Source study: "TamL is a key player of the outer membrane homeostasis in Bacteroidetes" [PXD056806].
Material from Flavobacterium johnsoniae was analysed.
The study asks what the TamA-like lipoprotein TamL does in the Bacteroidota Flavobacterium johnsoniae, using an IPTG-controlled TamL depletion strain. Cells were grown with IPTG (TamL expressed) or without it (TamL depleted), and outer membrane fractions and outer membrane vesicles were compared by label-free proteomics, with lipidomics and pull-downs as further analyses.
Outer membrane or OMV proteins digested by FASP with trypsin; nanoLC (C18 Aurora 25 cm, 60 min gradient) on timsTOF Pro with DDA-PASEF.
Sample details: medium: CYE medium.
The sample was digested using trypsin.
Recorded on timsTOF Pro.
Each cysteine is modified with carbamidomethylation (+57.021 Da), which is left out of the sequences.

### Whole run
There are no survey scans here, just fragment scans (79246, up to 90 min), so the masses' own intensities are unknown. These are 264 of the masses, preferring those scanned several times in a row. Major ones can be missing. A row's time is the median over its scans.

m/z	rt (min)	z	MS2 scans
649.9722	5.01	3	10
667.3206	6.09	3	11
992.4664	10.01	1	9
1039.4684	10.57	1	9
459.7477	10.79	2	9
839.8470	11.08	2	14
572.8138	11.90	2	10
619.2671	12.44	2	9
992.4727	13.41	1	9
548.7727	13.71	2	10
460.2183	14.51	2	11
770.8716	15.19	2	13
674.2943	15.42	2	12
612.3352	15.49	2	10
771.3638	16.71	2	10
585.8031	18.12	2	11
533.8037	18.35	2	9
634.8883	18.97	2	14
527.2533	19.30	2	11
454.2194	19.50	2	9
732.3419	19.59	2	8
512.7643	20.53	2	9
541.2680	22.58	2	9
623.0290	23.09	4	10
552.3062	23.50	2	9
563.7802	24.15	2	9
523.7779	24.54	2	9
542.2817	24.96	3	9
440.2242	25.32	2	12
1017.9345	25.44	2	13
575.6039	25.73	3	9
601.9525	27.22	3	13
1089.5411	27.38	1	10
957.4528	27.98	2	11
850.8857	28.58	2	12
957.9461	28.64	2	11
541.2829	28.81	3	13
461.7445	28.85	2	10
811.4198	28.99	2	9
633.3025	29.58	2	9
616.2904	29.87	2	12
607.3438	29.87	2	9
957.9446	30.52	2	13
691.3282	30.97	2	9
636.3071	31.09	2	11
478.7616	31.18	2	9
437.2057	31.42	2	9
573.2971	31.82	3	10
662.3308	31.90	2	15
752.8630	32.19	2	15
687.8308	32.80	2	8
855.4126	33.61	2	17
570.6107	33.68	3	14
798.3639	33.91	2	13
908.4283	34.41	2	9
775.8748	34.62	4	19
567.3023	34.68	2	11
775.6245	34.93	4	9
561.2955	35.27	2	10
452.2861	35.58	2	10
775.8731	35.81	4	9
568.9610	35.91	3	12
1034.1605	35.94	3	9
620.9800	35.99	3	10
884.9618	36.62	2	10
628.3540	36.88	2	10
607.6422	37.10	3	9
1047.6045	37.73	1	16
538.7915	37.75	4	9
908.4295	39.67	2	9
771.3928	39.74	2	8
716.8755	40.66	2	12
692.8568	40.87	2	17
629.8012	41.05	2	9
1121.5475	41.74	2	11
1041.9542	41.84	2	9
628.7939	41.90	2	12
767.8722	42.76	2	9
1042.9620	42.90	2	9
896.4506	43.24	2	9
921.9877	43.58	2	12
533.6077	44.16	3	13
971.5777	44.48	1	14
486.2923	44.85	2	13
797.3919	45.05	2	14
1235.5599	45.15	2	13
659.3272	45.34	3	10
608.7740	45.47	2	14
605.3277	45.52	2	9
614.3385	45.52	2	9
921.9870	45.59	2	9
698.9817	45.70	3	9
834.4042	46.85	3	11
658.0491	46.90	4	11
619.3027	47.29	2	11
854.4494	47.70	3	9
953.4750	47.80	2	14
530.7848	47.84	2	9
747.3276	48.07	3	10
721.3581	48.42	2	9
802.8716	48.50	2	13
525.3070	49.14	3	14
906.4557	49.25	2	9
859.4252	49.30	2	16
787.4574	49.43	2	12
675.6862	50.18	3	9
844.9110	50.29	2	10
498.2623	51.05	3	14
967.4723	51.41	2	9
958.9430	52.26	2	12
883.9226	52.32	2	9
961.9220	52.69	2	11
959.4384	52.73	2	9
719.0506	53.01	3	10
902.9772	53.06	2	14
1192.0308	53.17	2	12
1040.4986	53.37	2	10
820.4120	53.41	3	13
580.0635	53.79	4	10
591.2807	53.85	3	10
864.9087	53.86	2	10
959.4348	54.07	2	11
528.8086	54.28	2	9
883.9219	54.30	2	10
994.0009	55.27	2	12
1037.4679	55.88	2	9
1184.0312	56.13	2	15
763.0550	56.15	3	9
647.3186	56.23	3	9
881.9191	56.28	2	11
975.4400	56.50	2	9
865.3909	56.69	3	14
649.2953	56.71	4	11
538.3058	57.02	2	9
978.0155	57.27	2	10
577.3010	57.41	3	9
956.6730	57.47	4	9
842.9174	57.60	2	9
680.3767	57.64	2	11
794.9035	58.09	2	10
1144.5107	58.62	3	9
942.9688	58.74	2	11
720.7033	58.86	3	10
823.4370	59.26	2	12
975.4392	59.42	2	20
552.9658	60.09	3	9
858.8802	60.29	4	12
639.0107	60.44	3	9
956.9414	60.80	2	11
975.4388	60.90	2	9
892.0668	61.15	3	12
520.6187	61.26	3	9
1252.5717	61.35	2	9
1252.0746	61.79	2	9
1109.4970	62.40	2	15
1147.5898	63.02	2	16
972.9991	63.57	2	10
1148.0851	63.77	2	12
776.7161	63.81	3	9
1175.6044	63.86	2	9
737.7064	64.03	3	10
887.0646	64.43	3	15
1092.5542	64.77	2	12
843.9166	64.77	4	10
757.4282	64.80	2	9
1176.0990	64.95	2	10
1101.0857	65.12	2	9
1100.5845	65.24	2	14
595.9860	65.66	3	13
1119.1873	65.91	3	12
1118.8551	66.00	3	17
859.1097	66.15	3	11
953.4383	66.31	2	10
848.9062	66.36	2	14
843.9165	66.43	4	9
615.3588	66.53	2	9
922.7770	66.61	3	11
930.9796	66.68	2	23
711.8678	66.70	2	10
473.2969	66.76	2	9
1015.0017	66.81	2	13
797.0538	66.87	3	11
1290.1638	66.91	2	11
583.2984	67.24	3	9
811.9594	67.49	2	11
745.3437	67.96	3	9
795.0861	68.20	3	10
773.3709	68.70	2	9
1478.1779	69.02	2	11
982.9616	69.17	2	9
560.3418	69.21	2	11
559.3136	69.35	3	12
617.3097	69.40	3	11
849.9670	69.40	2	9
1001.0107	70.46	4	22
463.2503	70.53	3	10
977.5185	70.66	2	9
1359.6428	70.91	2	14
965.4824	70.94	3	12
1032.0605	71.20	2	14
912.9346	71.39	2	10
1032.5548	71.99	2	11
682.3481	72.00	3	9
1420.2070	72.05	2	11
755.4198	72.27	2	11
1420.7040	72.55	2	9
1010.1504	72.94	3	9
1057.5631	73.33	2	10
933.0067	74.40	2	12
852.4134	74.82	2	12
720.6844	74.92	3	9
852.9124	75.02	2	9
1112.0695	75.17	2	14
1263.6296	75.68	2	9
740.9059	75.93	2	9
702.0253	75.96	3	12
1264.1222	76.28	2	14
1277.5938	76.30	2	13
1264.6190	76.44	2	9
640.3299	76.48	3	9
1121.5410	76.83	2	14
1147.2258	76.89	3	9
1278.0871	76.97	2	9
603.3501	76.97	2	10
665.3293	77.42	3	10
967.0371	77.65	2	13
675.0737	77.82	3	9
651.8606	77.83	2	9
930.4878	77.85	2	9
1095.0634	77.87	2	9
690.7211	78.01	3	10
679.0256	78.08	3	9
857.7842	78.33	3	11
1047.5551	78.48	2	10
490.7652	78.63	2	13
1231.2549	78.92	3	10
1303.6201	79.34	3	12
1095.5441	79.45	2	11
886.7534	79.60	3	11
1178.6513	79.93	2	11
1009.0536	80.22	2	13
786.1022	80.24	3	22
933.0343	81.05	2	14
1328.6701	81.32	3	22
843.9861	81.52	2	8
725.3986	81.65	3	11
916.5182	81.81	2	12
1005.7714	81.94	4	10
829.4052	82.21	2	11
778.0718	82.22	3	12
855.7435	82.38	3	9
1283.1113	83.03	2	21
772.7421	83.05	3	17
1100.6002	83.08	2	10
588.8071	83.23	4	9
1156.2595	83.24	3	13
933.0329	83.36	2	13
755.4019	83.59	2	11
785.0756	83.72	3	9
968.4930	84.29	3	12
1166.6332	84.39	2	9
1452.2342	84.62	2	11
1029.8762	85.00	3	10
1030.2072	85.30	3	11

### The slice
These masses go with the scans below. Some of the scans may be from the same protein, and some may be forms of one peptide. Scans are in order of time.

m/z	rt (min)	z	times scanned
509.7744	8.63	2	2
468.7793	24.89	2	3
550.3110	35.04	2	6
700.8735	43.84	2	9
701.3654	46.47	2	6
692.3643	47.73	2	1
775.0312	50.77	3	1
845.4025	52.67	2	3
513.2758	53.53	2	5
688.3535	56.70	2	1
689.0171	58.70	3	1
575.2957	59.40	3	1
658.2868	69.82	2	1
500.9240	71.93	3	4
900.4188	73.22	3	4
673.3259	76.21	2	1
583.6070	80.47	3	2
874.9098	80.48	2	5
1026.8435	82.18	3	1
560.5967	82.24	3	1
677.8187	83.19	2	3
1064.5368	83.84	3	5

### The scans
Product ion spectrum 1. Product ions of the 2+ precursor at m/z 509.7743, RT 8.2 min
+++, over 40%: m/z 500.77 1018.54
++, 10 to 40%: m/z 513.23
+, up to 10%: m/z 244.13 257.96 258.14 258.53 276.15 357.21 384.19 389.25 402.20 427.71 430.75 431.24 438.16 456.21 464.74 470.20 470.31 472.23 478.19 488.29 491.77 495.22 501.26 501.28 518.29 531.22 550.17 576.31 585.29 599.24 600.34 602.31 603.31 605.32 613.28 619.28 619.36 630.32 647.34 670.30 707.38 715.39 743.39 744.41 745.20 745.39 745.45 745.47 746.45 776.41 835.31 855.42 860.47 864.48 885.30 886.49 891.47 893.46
Assignments: [(276.15, "y2 +EK"), (745.45, "y6"), (860.47, "y7 +D"), (430.75, "y7^2+"), (402.20, "b4"), (630.32, "b6 +EV"), (743.39, "b7 +L"), (258.14, "y2-H2O"), (384.19, "b4-H2O"), (513.23, "b5-H2O"), (613.28, "b6-NH3"), (855.42, "b8-NH3"), (427.71, "b8-H2O^2+"), (602.31, "a6"), (500.77, "precursor-H2O^2+"), (501.26, "precursor-NH3^2+"), (1018.54, "precursor"), (357.21, "internal KEV")]
Likeliest peptide: GTDKEVLEK
How sure: fairly high, 95%
Protein: CinA-like protein (Fjoh_4984, A5F9Y3)

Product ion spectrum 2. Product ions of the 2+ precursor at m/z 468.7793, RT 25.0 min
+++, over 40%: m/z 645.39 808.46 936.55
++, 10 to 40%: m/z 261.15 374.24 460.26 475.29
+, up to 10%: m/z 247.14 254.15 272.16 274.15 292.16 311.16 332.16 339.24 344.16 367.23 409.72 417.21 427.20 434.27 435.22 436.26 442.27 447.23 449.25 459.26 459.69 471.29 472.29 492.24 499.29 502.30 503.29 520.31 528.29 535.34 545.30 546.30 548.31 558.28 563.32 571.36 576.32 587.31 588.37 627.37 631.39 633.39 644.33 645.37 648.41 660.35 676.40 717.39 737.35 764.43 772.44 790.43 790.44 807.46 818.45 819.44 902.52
Assignments: [(261.15, "y3 +GGK"), (374.24, "y4 +L"), (475.29, "y5 +T"), (588.37, "y6 +I"), (645.39, "y7 +G"), (808.46, "y8 +Y"), (292.16, "b2 +KY"), (563.32, "b5 +GIT"), (676.40, "b6 +L"), (790.44, "b8 +GG"), (627.37, "y7-H2O"), (274.15, "b2-H2O"), (332.16, "b3-NH3"), (545.30, "b5-H2O"), (546.30, "b5-NH3"), (772.44, "b8-H2O"), (648.41, "a6"), (460.26, "precursor-NH3^2+"), (936.55, "precursor"), (254.15, "internal GIT-H2O"), (272.16, "internal GIT")]
Likeliest peptide: KYGITLGGK
How sure: high, 99%
Protein: SusC-like TonB-dependent receptor (Fjoh_4814, A5FAF5)

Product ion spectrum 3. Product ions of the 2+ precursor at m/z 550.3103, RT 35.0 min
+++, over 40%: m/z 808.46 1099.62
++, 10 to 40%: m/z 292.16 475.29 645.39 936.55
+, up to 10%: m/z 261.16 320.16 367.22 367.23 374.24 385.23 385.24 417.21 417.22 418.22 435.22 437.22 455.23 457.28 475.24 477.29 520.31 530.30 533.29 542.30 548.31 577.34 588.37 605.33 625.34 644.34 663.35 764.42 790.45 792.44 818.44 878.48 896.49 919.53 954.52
Relative to scan 2, the neutral mass is about 163.06 Da heavier. The peaks in common include scan 2's y3, y4, y5, y6, y7 and y8. Moved by the same mass: scan 2's b2 to 455.23 (b3 here).
Assignments: [(261.16, "y3 +GGK"), (374.24, "y4 +L"), (475.29, "y5 +T"), (588.37, "y6 +I"), (645.39, "y7 +G"), (808.46, "y8 +Y"), (936.55, "y9 +K"), (292.16, "b2 +YK"), (455.23, "b3 +Y"), (625.34, "b5 +GI"), (896.49, "b8 +TLG"), (457.28, "y5-H2O"), (790.45, "y8-H2O"), (919.53, "y9-NH3"), (437.22, "b3-H2O"), (878.48, "b8-H2O"), (1099.62, "precursor"), (385.24, "internal GITL")]
Likeliest peptide: YKYGITLGGK
How sure: high, 99%
Protein: SusC-like TonB-dependent receptor (Fjoh_4814, A5FAF5)

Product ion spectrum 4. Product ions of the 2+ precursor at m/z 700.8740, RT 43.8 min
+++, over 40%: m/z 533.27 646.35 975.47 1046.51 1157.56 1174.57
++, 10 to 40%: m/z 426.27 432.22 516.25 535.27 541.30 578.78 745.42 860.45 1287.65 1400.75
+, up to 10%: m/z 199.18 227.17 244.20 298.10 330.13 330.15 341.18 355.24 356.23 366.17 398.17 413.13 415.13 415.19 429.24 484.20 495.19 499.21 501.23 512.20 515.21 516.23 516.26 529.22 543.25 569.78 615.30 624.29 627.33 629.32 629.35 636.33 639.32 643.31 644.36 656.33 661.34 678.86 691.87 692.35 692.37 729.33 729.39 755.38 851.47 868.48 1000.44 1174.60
Assignments: [(432.22, "y4"), (533.27, "y5 +T"), (646.35, "y6 +I"), (745.42, "y7 +V"), (860.45, "y8 +D"), (975.47, "y9 +D"), (1046.51, "y10 +A"), (1174.57, "y11 +Q"), (1287.65, "y12 +L"), (227.17, "b2 +LL"), (355.24, "b3 +Q"), (426.27, "b4 +A"), (541.30, "b5 +D"), (656.33, "b6 +D"), (755.38, "b7 +V"), (868.48, "b8 +I"), (415.19, "y4-NH3"), (516.25, "y5-NH3"), (629.32, "y6-NH3"), (1157.56, "y11-NH3"), (578.78, "y11-H2O^2+"), (199.18, "a2"), (691.87, "precursor-H2O^2+"), (692.37, "precursor-NH3^2+"), (330.13, "internal DDV"), (429.24, "internal DVIT")]
Likeliest peptide: LLQADDVITNNGK
How sure: high, 99%
Protein: SusC-like TonB-dependent receptor (Fjoh_4814, A5FAF5)

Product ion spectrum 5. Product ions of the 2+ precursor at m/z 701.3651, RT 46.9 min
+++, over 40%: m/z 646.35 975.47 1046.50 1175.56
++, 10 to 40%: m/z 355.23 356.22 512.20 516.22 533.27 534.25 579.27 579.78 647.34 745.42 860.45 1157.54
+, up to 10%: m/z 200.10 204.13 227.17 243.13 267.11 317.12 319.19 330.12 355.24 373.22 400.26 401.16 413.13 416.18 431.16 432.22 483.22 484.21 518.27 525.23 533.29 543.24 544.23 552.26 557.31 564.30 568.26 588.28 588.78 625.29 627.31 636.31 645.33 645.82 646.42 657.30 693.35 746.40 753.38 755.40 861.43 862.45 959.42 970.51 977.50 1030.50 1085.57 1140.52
Compared with scan 4, this peptide measures about 0.98 Da heavier. Recurring here: scan 4's b2, y4, y5, y6, y7, y8, y9 and y10. Shifted by that mass: that scan's b3 to 356.22, b6 to 657.30, y11 to 1175.56.
Assignments: [(204.13, "y2 +GK"), (432.22, "y4 +NN"), (533.27, "y5 +T"), (646.35, "y6 +I"), (745.42, "y7 +V"), (373.22, "y7^2+"), (860.45, "y8 +D"), (975.47, "y9 +D"), (1046.50, "y10 +A"), (1175.56, "y11 +Q[Deamidated]"), (588.28, "y11^2+"), (227.17, "b2 +LL"), (356.22, "b3 +Q[Deamidated]"), (657.30, "b6 +ADD"), (970.51, "b9 +VIT"), (1157.54, "y11-H2O"), (579.27, "y11-H2O^2+"), (636.31, "y12-NH3^2+"), (243.13, "internal LQ[Deamidated]"), (401.16, "internal ADDV"), (588.78, "y11^2+ M+1")]
Likeliest peptide: LLQ[Deamidated]ADDVITNNGK
How sure: high, 99%
Protein: SusC-like TonB-dependent receptor (Fjoh_4814, A5FAF5)

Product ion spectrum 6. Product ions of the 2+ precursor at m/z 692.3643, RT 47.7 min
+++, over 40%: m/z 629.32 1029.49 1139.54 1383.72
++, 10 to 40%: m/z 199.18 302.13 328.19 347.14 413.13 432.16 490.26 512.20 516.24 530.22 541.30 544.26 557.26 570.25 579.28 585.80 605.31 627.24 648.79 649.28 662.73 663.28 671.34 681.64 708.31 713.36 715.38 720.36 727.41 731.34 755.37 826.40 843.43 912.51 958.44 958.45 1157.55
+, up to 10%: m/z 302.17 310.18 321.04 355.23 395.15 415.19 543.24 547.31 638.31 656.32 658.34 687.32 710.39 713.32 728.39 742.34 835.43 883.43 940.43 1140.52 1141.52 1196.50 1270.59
Assignments: [(415.19, "y4"), (516.24, "y5 +T"), (629.32, "y6 +I"), (728.39, "y7 +V"), (843.43, "y8 +D"), (958.44, "y9 +D"), (1029.49, "y10 +A"), (1157.55, "y11 +Q"), (579.28, "y11^2+"), (355.23, "b3 +LLQ"), (541.30, "b5 +AD"), (656.32, "b6 +D"), (710.39, "y7-H2O"), (826.40, "y8-NH3"), (940.43, "y9-H2O"), (1139.54, "y11-H2O"), (1140.52, "y11-NH3"), (638.31, "b6-H2O"), (199.18, "a2"), (1383.72, "precursor"), (328.19, "internal DVI")]
Likeliest peptide: LLQADDVITN[Ammonia-loss]NGK
How sure: very low, 20%
Alternatives: LLQADDVITNN[Ammonia-loss]GK (very low, 20%); anything else (low, 60%)
Positional isomers that this scan does not fully resolve.
Protein: SusC-like TonB-dependent receptor (Fjoh_4814, A5FAF5), if the peptide is right

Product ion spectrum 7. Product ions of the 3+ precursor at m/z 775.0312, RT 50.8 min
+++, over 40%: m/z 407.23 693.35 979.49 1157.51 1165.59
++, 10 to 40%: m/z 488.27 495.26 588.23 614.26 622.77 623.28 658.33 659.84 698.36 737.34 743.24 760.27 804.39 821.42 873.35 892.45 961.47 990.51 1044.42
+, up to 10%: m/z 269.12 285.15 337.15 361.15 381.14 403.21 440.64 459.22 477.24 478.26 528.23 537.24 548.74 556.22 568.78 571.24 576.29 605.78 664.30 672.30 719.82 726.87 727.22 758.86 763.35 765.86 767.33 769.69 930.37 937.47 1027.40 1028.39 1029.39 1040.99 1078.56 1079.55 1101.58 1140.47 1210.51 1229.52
Assignments: no ion series assigned
Likeliest peptide: unidentified
Several fragments fit a peptide of similar m/z: NQNCNELGNISVSAQGGTAPYK, charge 3, m/z 774.70; its peaks: y3 407.23, y7 693.35, b6 760.27, b7 873.35, y9 892.45, b8 930.37, y10 979.49, b9 1044.42, y11 1078.56, b10 1157.51, y12 1165.59

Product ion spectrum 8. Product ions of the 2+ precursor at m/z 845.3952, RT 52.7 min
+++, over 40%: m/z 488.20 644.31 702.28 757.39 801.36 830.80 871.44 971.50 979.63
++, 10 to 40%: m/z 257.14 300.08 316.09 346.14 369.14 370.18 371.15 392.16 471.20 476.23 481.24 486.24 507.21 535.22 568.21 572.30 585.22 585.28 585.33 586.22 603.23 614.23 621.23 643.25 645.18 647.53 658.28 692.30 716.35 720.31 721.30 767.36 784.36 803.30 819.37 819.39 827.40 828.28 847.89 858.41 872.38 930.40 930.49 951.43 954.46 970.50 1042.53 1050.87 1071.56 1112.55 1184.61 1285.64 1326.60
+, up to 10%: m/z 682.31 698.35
Assignments: [(481.24, "y4"), (644.31, "y5 +Y"), (757.39, "y6 +I"), (871.44, "y7 +N"), (970.50, "y8 +V"), (1184.61, "y10 +N[Deamidated]V"), (1285.64, "y11 +T"), (621.23, "b6"), (720.31, "b7 +V"), (819.37, "b8 +V"), (488.20, "b5-H2O"), (603.23, "b6-H2O"), (702.28, "b7-H2O"), (801.36, "b8-H2O")]
Likeliest peptide: SESTTN[Deamidated]VVNIYGNYK
How sure: fairly high, 90%
Protein: SusC-like TonB-dependent receptor (Fjoh_4814, A5FAF5)

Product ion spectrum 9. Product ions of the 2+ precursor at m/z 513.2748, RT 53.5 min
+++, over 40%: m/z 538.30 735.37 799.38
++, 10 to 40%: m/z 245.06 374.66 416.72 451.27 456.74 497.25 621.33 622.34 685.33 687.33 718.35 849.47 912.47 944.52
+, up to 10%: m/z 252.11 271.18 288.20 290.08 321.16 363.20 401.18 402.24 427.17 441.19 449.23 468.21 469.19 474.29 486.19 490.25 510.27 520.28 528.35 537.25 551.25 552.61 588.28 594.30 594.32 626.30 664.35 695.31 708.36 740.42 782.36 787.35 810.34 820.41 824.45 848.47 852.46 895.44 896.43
Assignments: [(288.20, "y2 +LR"), (451.27, "y3 +Y"), (538.30, "y4 +S"), (685.33, "y5 +M[Oxidation]"), (799.38, "y6 +N"), (912.47, "y7 +L"), (456.74, "y7^2+"), (271.18, "y2-NH3"), (520.28, "y4-H2O"), (782.36, "y6-NH3"), (848.47, "y7-CH4SO"), (895.44, "y7-NH3")]
Likeliest peptide: LLNM[Oxidation]SYLR
How sure: high, 99%
Protein: SusC-like TonB-dependent receptor (Fjoh_4814, A5FAF5)

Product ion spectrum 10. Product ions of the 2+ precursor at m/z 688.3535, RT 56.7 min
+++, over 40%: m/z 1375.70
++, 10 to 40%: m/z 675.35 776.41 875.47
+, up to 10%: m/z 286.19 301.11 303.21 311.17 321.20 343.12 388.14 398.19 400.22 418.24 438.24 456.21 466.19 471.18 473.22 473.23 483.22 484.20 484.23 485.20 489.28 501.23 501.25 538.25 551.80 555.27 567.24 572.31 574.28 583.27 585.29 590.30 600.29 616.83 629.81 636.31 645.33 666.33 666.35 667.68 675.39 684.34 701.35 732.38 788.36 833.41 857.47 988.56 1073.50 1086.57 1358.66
Assignments: [(303.21, "y2 +KR"), (418.24, "y3 +D"), (489.28, "y4 +A"), (675.35, "y5 +W"), (776.41, "y6 +T"), (875.47, "y7 +V"), (438.24, "y7^2+"), (988.56, "y8 +L"), (551.80, "y9^2+ +N"), (388.14, "b4"), (501.23, "b5 +L"), (600.29, "b6 +V"), (701.35, "b7 +T"), (1073.50, "b10 +WAD"), (286.19, "y2-NH3"), (857.47, "y7-H2O"), (636.31, "y11-NH3^2+"), (483.22, "b5-H2O"), (484.20, "b5-NH3"), (583.27, "b6-NH3"), (473.23, "a5"), (572.31, "a6"), (1375.70, "precursor"), (501.25, "internal WADK")]
Likeliest peptide: SGENLVTWADKR
How sure: high, 99%
Protein: SusC-like TonB-dependent receptor (Fjoh_4814, A5FAF5)

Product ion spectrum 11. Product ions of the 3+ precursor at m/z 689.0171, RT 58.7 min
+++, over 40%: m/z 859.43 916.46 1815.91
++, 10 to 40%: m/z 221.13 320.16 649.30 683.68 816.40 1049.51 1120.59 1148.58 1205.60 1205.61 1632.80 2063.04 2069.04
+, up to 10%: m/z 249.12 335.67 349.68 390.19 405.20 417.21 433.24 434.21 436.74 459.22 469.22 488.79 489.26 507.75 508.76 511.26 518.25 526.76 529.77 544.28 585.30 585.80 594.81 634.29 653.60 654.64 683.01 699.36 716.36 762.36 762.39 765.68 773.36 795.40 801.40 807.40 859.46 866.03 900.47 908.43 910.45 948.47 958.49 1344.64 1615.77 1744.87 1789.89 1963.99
Assignments: no ion series assigned
Likeliest peptide: no peptide assigned
Several fragments fit a peptide of similar m/z: TFAIPHGGGGPGVGPICVNEK, charge 3, m/z 688.68; its peaks: y4 489.26, y5 649.30, y7 859.43, y8 916.46, b12 1049.51, b14 1205.61, y18 1744.87, y19 1815.91

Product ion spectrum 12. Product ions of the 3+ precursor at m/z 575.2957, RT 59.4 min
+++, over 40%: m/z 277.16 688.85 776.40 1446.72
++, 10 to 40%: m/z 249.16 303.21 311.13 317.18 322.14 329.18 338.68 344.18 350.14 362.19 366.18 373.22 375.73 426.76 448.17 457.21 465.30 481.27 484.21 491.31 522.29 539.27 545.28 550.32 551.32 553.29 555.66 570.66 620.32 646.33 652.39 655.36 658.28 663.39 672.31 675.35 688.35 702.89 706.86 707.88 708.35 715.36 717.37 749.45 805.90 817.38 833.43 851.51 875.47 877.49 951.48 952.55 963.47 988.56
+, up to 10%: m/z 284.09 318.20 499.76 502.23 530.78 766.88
Compared with scan 10, the neutral mass is about 348.17 Da heavier. Shared peaks include that scan's y2, y5, y6, y7 and y8.
Assignments: [(303.21, "y2 +KR"), (675.35, "y5 +WAD"), (776.40, "y6 +T"), (875.47, "y7 +V"), (988.56, "y8 +L"), (688.85, "y12^2+"), (805.90, "y14^2+ +YA"), (277.16, "b2 +IY"), (329.18, "y5-H2O^2+"), (715.36, "y13-H2O^2+"), (766.88, "b14-NH3^2+"), (249.16, "a2"), (322.14, "internal YAS")]
Likeliest peptide: IYASGEN[Deamidated]LVTWADKR
How sure: fairly high, 90%
Protein: SusC-like TonB-dependent receptor (Fjoh_4814, A5FAF5)

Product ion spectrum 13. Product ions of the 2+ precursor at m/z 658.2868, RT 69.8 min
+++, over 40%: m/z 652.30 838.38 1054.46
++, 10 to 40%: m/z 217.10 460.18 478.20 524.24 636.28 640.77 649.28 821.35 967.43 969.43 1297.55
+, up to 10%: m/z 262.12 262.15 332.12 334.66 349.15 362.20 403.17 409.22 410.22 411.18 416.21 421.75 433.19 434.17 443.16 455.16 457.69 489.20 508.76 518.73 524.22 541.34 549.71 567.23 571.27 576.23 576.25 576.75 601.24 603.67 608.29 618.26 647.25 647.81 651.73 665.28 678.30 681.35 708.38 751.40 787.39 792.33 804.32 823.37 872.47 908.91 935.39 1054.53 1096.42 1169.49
Assignments: [(262.15, "y2 +SR"), (409.22, "y3 +F"), (524.24, "y4 +D"), (652.30, "y5 +Q"), (838.38, "y6 +W"), (967.43, "y7 +E"), (1054.46, "y8 +S"), (262.12, "b2 +FN"), (349.15, "b3 +S"), (478.20, "b4 +E"), (792.33, "b6 +WQ"), (821.35, "y6-NH3"), (411.18, "y6-NH3^2+"), (518.73, "y8-H2O^2+"), (332.12, "b3-NH3"), (460.18, "b4-H2O"), (647.25, "b5-NH3"), (649.28, "precursor-H2O^2+")]
Likeliest peptide: FNSEWQDFSR
How sure: high, 99%
Protein: SusC-like TonB-dependent receptor (Fjoh_4814, A5FAF5)

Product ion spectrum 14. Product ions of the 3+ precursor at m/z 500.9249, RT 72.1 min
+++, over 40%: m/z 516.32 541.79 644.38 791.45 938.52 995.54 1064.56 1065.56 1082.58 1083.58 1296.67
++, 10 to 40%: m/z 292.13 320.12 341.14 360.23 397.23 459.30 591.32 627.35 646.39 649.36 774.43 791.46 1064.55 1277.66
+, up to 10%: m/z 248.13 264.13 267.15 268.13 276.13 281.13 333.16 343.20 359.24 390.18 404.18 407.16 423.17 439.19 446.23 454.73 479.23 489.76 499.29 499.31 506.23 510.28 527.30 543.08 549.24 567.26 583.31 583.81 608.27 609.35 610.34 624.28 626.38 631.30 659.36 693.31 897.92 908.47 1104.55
Assignments: [(360.23, "y3 +GKR"), (459.30, "y4 +V"), (516.32, "y5 +G"), (644.38, "y6 +Q"), (791.45, "y7 +F"), (938.52, "y8 +F"), (995.54, "y9 +G"), (1082.58, "y10 +S"), (541.79, "y10^2+"), (591.32, "y11^2+ +V"), (1296.67, "y12 +D"), (320.12, "b3 +GFD"), (506.23, "b5 +VS"), (499.29, "y5-NH3"), (627.35, "y6-NH3"), (774.43, "y7-NH3"), (489.76, "y9-NH3^2+"), (1064.56, "y10-H2O"), (1065.56, "y10-NH3"), (292.13, "a3"), (333.16, "internal FQG"), (439.19, "internal SGFF")]
Likeliest peptide: GFDVSGFFQGVGKR
How sure: high, 99%
Protein: SusC-like TonB-dependent receptor (Fjoh_4814, A5FAF5)

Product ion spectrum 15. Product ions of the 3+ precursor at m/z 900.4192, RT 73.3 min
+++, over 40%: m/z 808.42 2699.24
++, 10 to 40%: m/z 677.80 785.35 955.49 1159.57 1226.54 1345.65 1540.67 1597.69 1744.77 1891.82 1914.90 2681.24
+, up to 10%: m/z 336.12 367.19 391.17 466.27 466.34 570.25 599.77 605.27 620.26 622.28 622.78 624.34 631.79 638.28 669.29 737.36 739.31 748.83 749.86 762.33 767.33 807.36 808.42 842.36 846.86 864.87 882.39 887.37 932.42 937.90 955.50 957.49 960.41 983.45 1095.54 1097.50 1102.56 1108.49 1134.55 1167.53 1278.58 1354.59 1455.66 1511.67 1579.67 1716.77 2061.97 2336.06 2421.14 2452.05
Assignments: [(367.19, "y3 +GYK"), (466.27, "y4 +V"), (624.34, "y6 +AS"), (808.42, "y8 +PS"), (955.49, "y9 +F"), (1102.56, "y10 +F"), (1159.57, "y11 +G"), (1345.65, "y12 +W"), (737.36, "y13^2+ +Q"), (1914.90, "y17"), (2061.97, "y18 +F"), (1095.54, "y19^2+ +K"), (2421.14, "y22 +GSS"), (336.12, "b3 +YDG"), (638.28, "b6 +SSK"), (785.35, "b7 +F"), (882.39, "b8 +P"), (983.45, "b9 +T"), (1097.50, "b10 +N"), (1226.54, "b11 +E"), (1354.59, "b12 +Q"), (677.80, "b12^2+"), (1540.67, "b13 +W"), (1597.69, "b14 +G"), (1744.77, "b15 +F"), (1891.82, "b16 +F"), (620.26, "b6-H2O"), (767.33, "b7-H2O"), (605.27, "b11-NH3^2+"), (669.29, "b12-NH3^2+"), (762.33, "b13-NH3^2+"), (1579.67, "b14-H2O"), (937.90, "b16-NH3^2+"), (1108.49, "b20-H2O^2+"), (1716.77, "a15"), (2699.24, "precursor"), (391.17, "internal WGF"), (570.25, "internal PTNEQ")]
Likeliest peptide: YDGSSKFPTNEQWGFFPSASVGYK
How sure: high, 99%
Protein: SusC-like TonB-dependent receptor (Fjoh_4814, A5FAF5)

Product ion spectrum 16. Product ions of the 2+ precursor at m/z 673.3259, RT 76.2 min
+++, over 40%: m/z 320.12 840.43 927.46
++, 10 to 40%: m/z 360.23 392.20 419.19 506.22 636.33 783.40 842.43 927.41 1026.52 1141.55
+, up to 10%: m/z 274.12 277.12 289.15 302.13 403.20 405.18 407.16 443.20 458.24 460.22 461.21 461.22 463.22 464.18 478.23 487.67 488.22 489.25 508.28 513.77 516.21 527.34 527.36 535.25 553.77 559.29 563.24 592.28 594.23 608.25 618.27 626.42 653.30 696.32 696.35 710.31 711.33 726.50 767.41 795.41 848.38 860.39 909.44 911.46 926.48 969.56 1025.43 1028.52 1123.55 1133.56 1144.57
Relative to scan 14, this peptide measures about 155.12 Da lighter. Recurring here: that scan's b3 and b5. Moved by the same mass, divided by the ion's charge: scan 14's y7 to 636.33 (y6 here), y8 to 783.40 (y7 here), y9 to 840.43 (y8 here), y10 to 927.46 (y9 here), y11^2+ to 513.77 (y10^2+ here).
Assignments: [(360.23, "y4"), (636.33, "y6 +FQ[Deamidated]"), (783.40, "y7 +F"), (840.43, "y8 +G"), (927.46, "y9 +S"), (1026.52, "y10 +V"), (513.77, "y10^2+"), (1141.55, "y11 +D"), (320.12, "b3 +GFD"), (419.19, "b4 +V"), (506.22, "b5 +S"), (563.24, "b6 +G"), (710.31, "b7 +F"), (909.44, "y9-H2O"), (1123.55, "y11-H2O"), (488.22, "b5-H2O"), (1025.43, "b10-H2O"), (478.23, "a5"), (535.25, "a6"), (277.12, "internal FQ[Deamidated]"), (302.13, "internal DVS")]
Likeliest peptide: GFDVSGFFQ[Deamidated]GVGK
How sure: high, 98%
Protein: SusC-like TonB-dependent receptor (Fjoh_4814, A5FAF5)

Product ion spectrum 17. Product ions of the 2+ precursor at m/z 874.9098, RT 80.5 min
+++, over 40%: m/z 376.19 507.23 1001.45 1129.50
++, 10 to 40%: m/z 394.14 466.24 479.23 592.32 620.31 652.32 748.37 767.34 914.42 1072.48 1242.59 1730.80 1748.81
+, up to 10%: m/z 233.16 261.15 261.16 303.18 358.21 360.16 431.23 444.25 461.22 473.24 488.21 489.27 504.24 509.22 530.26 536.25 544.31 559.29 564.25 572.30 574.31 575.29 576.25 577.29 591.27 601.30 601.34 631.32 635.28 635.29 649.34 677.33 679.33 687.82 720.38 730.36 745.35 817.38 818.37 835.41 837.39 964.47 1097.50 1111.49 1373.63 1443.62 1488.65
Assignments: [(303.18, "y2 +QR"), (466.24, "y3 +Y"), (652.32, "y4 +W"), (767.34, "y5 +D"), (914.42, "y6 +F"), (1001.45, "y7 +S"), (1072.48, "y8 +A"), (1129.50, "y9 +G"), (1242.59, "y10 +L"), (1373.63, "y11 +M"), (1488.65, "y12 +D"), (818.37, "y13^2+ +F"), (261.16, "b2 +IF"), (376.19, "b3 +D"), (507.23, "b4 +M"), (620.31, "b5 +L"), (677.33, "b6 +G"), (748.37, "b7 +A"), (835.41, "b8 +S"), (1097.50, "b10 +FD"), (635.29, "y4-NH3"), (1111.49, "y9-H2O"), (730.36, "b7-H2O"), (964.47, "b9-H2O"), (233.16, "a2"), (479.23, "a4"), (592.32, "a5"), (649.34, "a6"), (720.38, "a7"), (1748.81, "precursor"), (360.16, "internal DML"), (394.14, "internal FDM")]
Likeliest peptide: IFDMLGASFDWYQR
How sure: high, 99%
Protein: SusC-like TonB-dependent receptor (Fjoh_4814, A5FAF5)

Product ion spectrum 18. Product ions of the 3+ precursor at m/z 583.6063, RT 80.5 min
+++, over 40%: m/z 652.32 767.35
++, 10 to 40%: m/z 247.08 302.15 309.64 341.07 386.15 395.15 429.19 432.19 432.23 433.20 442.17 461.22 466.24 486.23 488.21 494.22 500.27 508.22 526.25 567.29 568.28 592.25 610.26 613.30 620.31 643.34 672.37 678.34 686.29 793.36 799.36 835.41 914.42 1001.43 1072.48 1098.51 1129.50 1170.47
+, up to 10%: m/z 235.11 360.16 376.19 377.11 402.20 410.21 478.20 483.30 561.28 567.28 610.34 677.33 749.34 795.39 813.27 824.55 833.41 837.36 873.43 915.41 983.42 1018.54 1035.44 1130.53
Same neutral mass as scan 17, in a different charge state and at about the same time. The peaks in common include scan 17's b8, y3, y4, y5, y6, y7, y8 and y9.
Assignments: [(466.24, "y3 +YQR"), (652.32, "y4 +W"), (767.35, "y5 +D"), (914.42, "y6 +F"), (1001.43, "y7 +S"), (1072.48, "y8 +A"), (1129.50, "y9 +G"), (376.19, "b3 +IFD"), (620.31, "b5 +ML"), (677.33, "b6 +G"), (835.41, "b8 +AS"), (749.34, "y5-H2O"), (983.42, "y7-H2O"), (360.16, "internal DML")]
Likeliest peptide: IFDMLGASFDWYQR
How sure: high, 99%
Protein: SusC-like TonB-dependent receptor (Fjoh_4814, A5FAF5)

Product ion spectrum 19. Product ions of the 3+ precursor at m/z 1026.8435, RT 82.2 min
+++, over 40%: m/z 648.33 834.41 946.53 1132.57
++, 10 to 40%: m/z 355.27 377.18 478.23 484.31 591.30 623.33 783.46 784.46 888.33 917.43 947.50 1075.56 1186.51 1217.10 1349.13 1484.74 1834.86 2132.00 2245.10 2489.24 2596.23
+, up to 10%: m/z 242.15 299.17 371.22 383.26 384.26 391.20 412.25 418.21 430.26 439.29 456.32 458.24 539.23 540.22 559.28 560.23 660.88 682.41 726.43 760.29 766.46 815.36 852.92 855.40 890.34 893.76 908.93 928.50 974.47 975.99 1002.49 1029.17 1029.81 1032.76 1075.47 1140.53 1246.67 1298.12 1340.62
Assignments: [(377.18, "y3 +SDR"), (478.23, "y4 +T"), (591.30, "y5 +L"), (648.33, "y6 +G"), (834.41, "y7 +W"), (947.50, "y8 +I"), (1075.56, "y9 +Q"), (1132.57, "y10 +G"), (623.33, "y11^2+ +I"), (855.40, "y15^2+"), (1298.12, "y22^2+"), (383.26, "b4"), (484.31, "b5 +T"), (682.41, "b7 +PT"), (783.46, "b8 +T"), (946.53, "b9 +Y"), (1484.74, "b13"), (2132.00, "b19"), (2245.10, "b20 +I"), (928.50, "b9-H2O"), (456.32, "a5"), (242.15, "internal QI"), (299.17, "internal IGQ"), (412.25, "internal IGQI")]
Likeliest peptide: LGLVTPTTYPYYDGYEIGQIWGLTSDR
How sure: high, 99%
Protein: SusC-like TonB-dependent receptor (Fjoh_4814, A5FAF5)

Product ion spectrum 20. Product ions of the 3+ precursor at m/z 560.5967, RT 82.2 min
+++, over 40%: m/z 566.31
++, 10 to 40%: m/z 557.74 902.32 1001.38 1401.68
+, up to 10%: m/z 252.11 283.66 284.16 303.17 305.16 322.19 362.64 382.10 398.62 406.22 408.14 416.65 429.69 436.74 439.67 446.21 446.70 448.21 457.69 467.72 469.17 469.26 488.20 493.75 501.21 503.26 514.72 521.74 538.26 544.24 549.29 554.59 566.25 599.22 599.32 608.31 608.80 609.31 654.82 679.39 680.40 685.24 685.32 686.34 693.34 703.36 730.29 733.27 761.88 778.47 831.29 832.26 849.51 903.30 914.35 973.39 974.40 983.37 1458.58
Assignments: [(322.19, "y2 +FR"), (469.26, "y3 +F"), (566.31, "y4 +P"), (283.66, "y4^2+"), (679.39, "y5 +L"), (778.47, "y6 +V"), (849.51, "y7 +A"), (608.31, "y11^2+"), (1401.68, "y12 +W"), (831.29, "b7"), (902.32, "b8 +A"), (1001.38, "b9 +V"), (305.16, "y2-NH3"), (549.29, "y4-NH3"), (599.32, "y11-H2O^2+"), (983.37, "b9-H2O"), (554.59, "precursor-H2O^3+")]
Likeliest peptide: DYWAASDAVLPFFR with a sodium ion in place of a proton (+21.982 Da); the site is not settled
How sure: fairly high, 90%
Protein: SusC-like TonB-dependent receptor (Fjoh_4814, A5FAF5)

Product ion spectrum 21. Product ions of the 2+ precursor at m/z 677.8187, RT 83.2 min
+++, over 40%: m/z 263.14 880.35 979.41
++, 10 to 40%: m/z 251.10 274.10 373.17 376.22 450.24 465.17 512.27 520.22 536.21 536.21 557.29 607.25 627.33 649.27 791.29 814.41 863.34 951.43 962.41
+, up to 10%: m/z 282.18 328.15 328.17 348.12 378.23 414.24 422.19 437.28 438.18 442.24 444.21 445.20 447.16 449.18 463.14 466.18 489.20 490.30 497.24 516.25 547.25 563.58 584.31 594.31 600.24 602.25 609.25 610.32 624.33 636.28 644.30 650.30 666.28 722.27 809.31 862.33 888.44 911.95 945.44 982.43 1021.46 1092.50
Assignments: [(263.14, "y2 +PF"), (376.22, "y3 +L"), (465.17, "b3 +DYW"), (536.21, "b4 +A"), (607.25, "b5 +A"), (809.31, "b7 +SD"), (880.35, "b8 +A"), (979.41, "b9 +V"), (1092.50, "b10 +L"), (791.29, "b7-H2O"), (862.33, "b8-H2O"), (251.10, "a2"), (951.43, "a9"), (274.10, "internal ASD"), (373.17, "internal SDAV")]
Likeliest peptide: DYWAASDAVLPF
How sure: high, 99%
Protein: SusC-like TonB-dependent receptor (Fjoh_4814, A5FAF5)

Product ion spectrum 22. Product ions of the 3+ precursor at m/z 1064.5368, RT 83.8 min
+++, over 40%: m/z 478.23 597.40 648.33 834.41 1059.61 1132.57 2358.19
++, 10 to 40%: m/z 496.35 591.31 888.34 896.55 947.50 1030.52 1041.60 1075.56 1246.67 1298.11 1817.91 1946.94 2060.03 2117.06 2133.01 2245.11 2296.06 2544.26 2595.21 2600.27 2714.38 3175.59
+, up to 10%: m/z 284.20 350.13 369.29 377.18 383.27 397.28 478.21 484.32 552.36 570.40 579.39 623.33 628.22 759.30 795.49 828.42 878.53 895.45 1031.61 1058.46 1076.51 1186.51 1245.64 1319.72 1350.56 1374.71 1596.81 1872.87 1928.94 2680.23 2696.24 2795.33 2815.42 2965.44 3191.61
Compared with scan 19, the neutral mass is about 113.08 Da heavier. Recurring here: scan 19's y5, y6, y7, y8, y9, y10, y11^2+ and y22^2+. Shifted by that mass: scan 19's b4 to 496.35 (b5 here), b5 to 597.40 (b6 here), b7 to 795.49 (b8 here), b8 to 896.55 (b9 here), b9 to 1059.61 (b10 here).
Assignments: [(377.18, "y3 +SDR"), (478.23, "y4 +T"), (591.31, "y5 +L"), (648.33, "y6 +G"), (834.41, "y7 +W"), (947.50, "y8 +I"), (1075.56, "y9 +Q"), (1132.57, "y10 +G"), (1245.64, "y11 +I"), (623.33, "y11^2+"), (1374.71, "y12 +E"), (1872.87, "y16"), (2133.01, "y18 +PY"), (2296.06, "y19 +Y"), (2595.21, "y22 +PTT"), (1298.11, "y22^2+"), (2696.24, "y23 +T"), (2795.33, "y24 +V"), (2965.44, "y26 +GL"), (284.20, "b3 +LLG"), (397.28, "b4 +L"), (496.35, "b5 +V"), (597.40, "b6 +T"), (795.49, "b8 +PT"), (896.55, "b9 +T"), (1059.61, "b10 +Y"), (1319.72, "b12 +PY"), (1817.91, "b16"), (1946.94, "b17 +E"), (2060.03, "b18 +I"), (2117.06, "b19 +G"), (2245.11, "b20 +Q"), (2358.19, "b21 +I"), (2544.26, "b22 +W"), (2714.38, "b24 +GL"), (2815.42, "b25 +T"), (579.39, "b6-H2O"), (878.53, "b9-H2O"), (1041.60, "b10-H2O"), (1928.94, "b17-H2O"), (369.29, "a4"), (1031.61, "a10"), (3191.61, "precursor"), (383.27, "internal LGLV"), (759.30, "internal PYYDGY")]
Likeliest peptide: LLGLVTPTTYPYYDGYEIGQIWGLTSDR
How sure: high, 99%
Protein: SusC-like TonB-dependent receptor (Fjoh_4814, A5FAF5)

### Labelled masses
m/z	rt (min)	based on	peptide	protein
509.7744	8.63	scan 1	GTDKEVLEK	Fjoh_4984
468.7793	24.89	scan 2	KYGITLGGK	SusC-like TonB-dependent receptor (A5FAF5)
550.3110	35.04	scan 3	YKYGITLGGK	SusC-like TonB-dependent receptor (A5FAF5)
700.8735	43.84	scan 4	LLQADDVITNNGK	SusC-like TonB-dependent receptor (A5FAF5)
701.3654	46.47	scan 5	LLQ[Deamidated]ADDVITNNGK	SusC-like TonB-dependent receptor (A5FAF5)
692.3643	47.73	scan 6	LLQADDVITN[Ammonia-loss]NGK (only a guess)	SusC-like TonB-dependent receptor (A5FAF5), if the peptide is right
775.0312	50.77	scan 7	no label	-
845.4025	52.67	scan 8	SESTTN[Deamidated]VVNIYGNYK	SusC-like TonB-dependent receptor (A5FAF5)
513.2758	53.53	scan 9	LLNM[Oxidation]SYLR	SusC-like TonB-dependent receptor (A5FAF5)
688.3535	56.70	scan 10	SGENLVTWADKR	SusC-like TonB-dependent receptor (A5FAF5)
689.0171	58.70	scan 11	no label	-
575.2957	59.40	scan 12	IYASGEN[Deamidated]LVTWADKR	SusC-like TonB-dependent receptor (A5FAF5)
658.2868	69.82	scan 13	FNSEWQDFSR	SusC-like TonB-dependent receptor (A5FAF5)
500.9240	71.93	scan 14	GFDVSGFFQGVGKR	SusC-like TonB-dependent receptor (A5FAF5)
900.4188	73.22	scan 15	YDGSSKFPTNEQWGFFPSASVGYK	SusC-like TonB-dependent receptor (A5FAF5)
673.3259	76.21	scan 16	GFDVSGFFQ[Deamidated]GVGK	SusC-like TonB-dependent receptor (A5FAF5)
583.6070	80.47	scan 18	IFDMLGASFDWYQR	SusC-like TonB-dependent receptor (A5FAF5)
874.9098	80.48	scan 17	IFDMLGASFDWYQR	SusC-like TonB-dependent receptor (A5FAF5)
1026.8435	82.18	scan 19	LGLVTPTTYPYYDGYEIGQIWGLTSDR	SusC-like TonB-dependent receptor (A5FAF5)
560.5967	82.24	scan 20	DYWAASDAVLPFFR, carrying a sodium ion in place of a proton (+21.982 Da) at an undetermined site	SusC-like TonB-dependent receptor (A5FAF5)
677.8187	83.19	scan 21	DYWAASDAVLPF	SusC-like TonB-dependent receptor (A5FAF5)
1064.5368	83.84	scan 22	LLGLVTPTTYPYYDGYEIGQIWGLTSDR	SusC-like TonB-dependent receptor (A5FAF5)

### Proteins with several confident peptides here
- Scans 2, 3, 4, 5, 8, 9, 10, 12, 13, 14, 15, 16, 17, 18, 19, 20, 21 and 22: 16 peptides of SusC-like TonB-dependent receptor (Fjoh_4814, A5FAF5). These scans cover residues 538-552, 566-575, 640-663, 747-760, 831-871, 927-936, 939-966, 1017-1024 and 1049-1063 of its 1095 residues. Scan 6 may belong here too.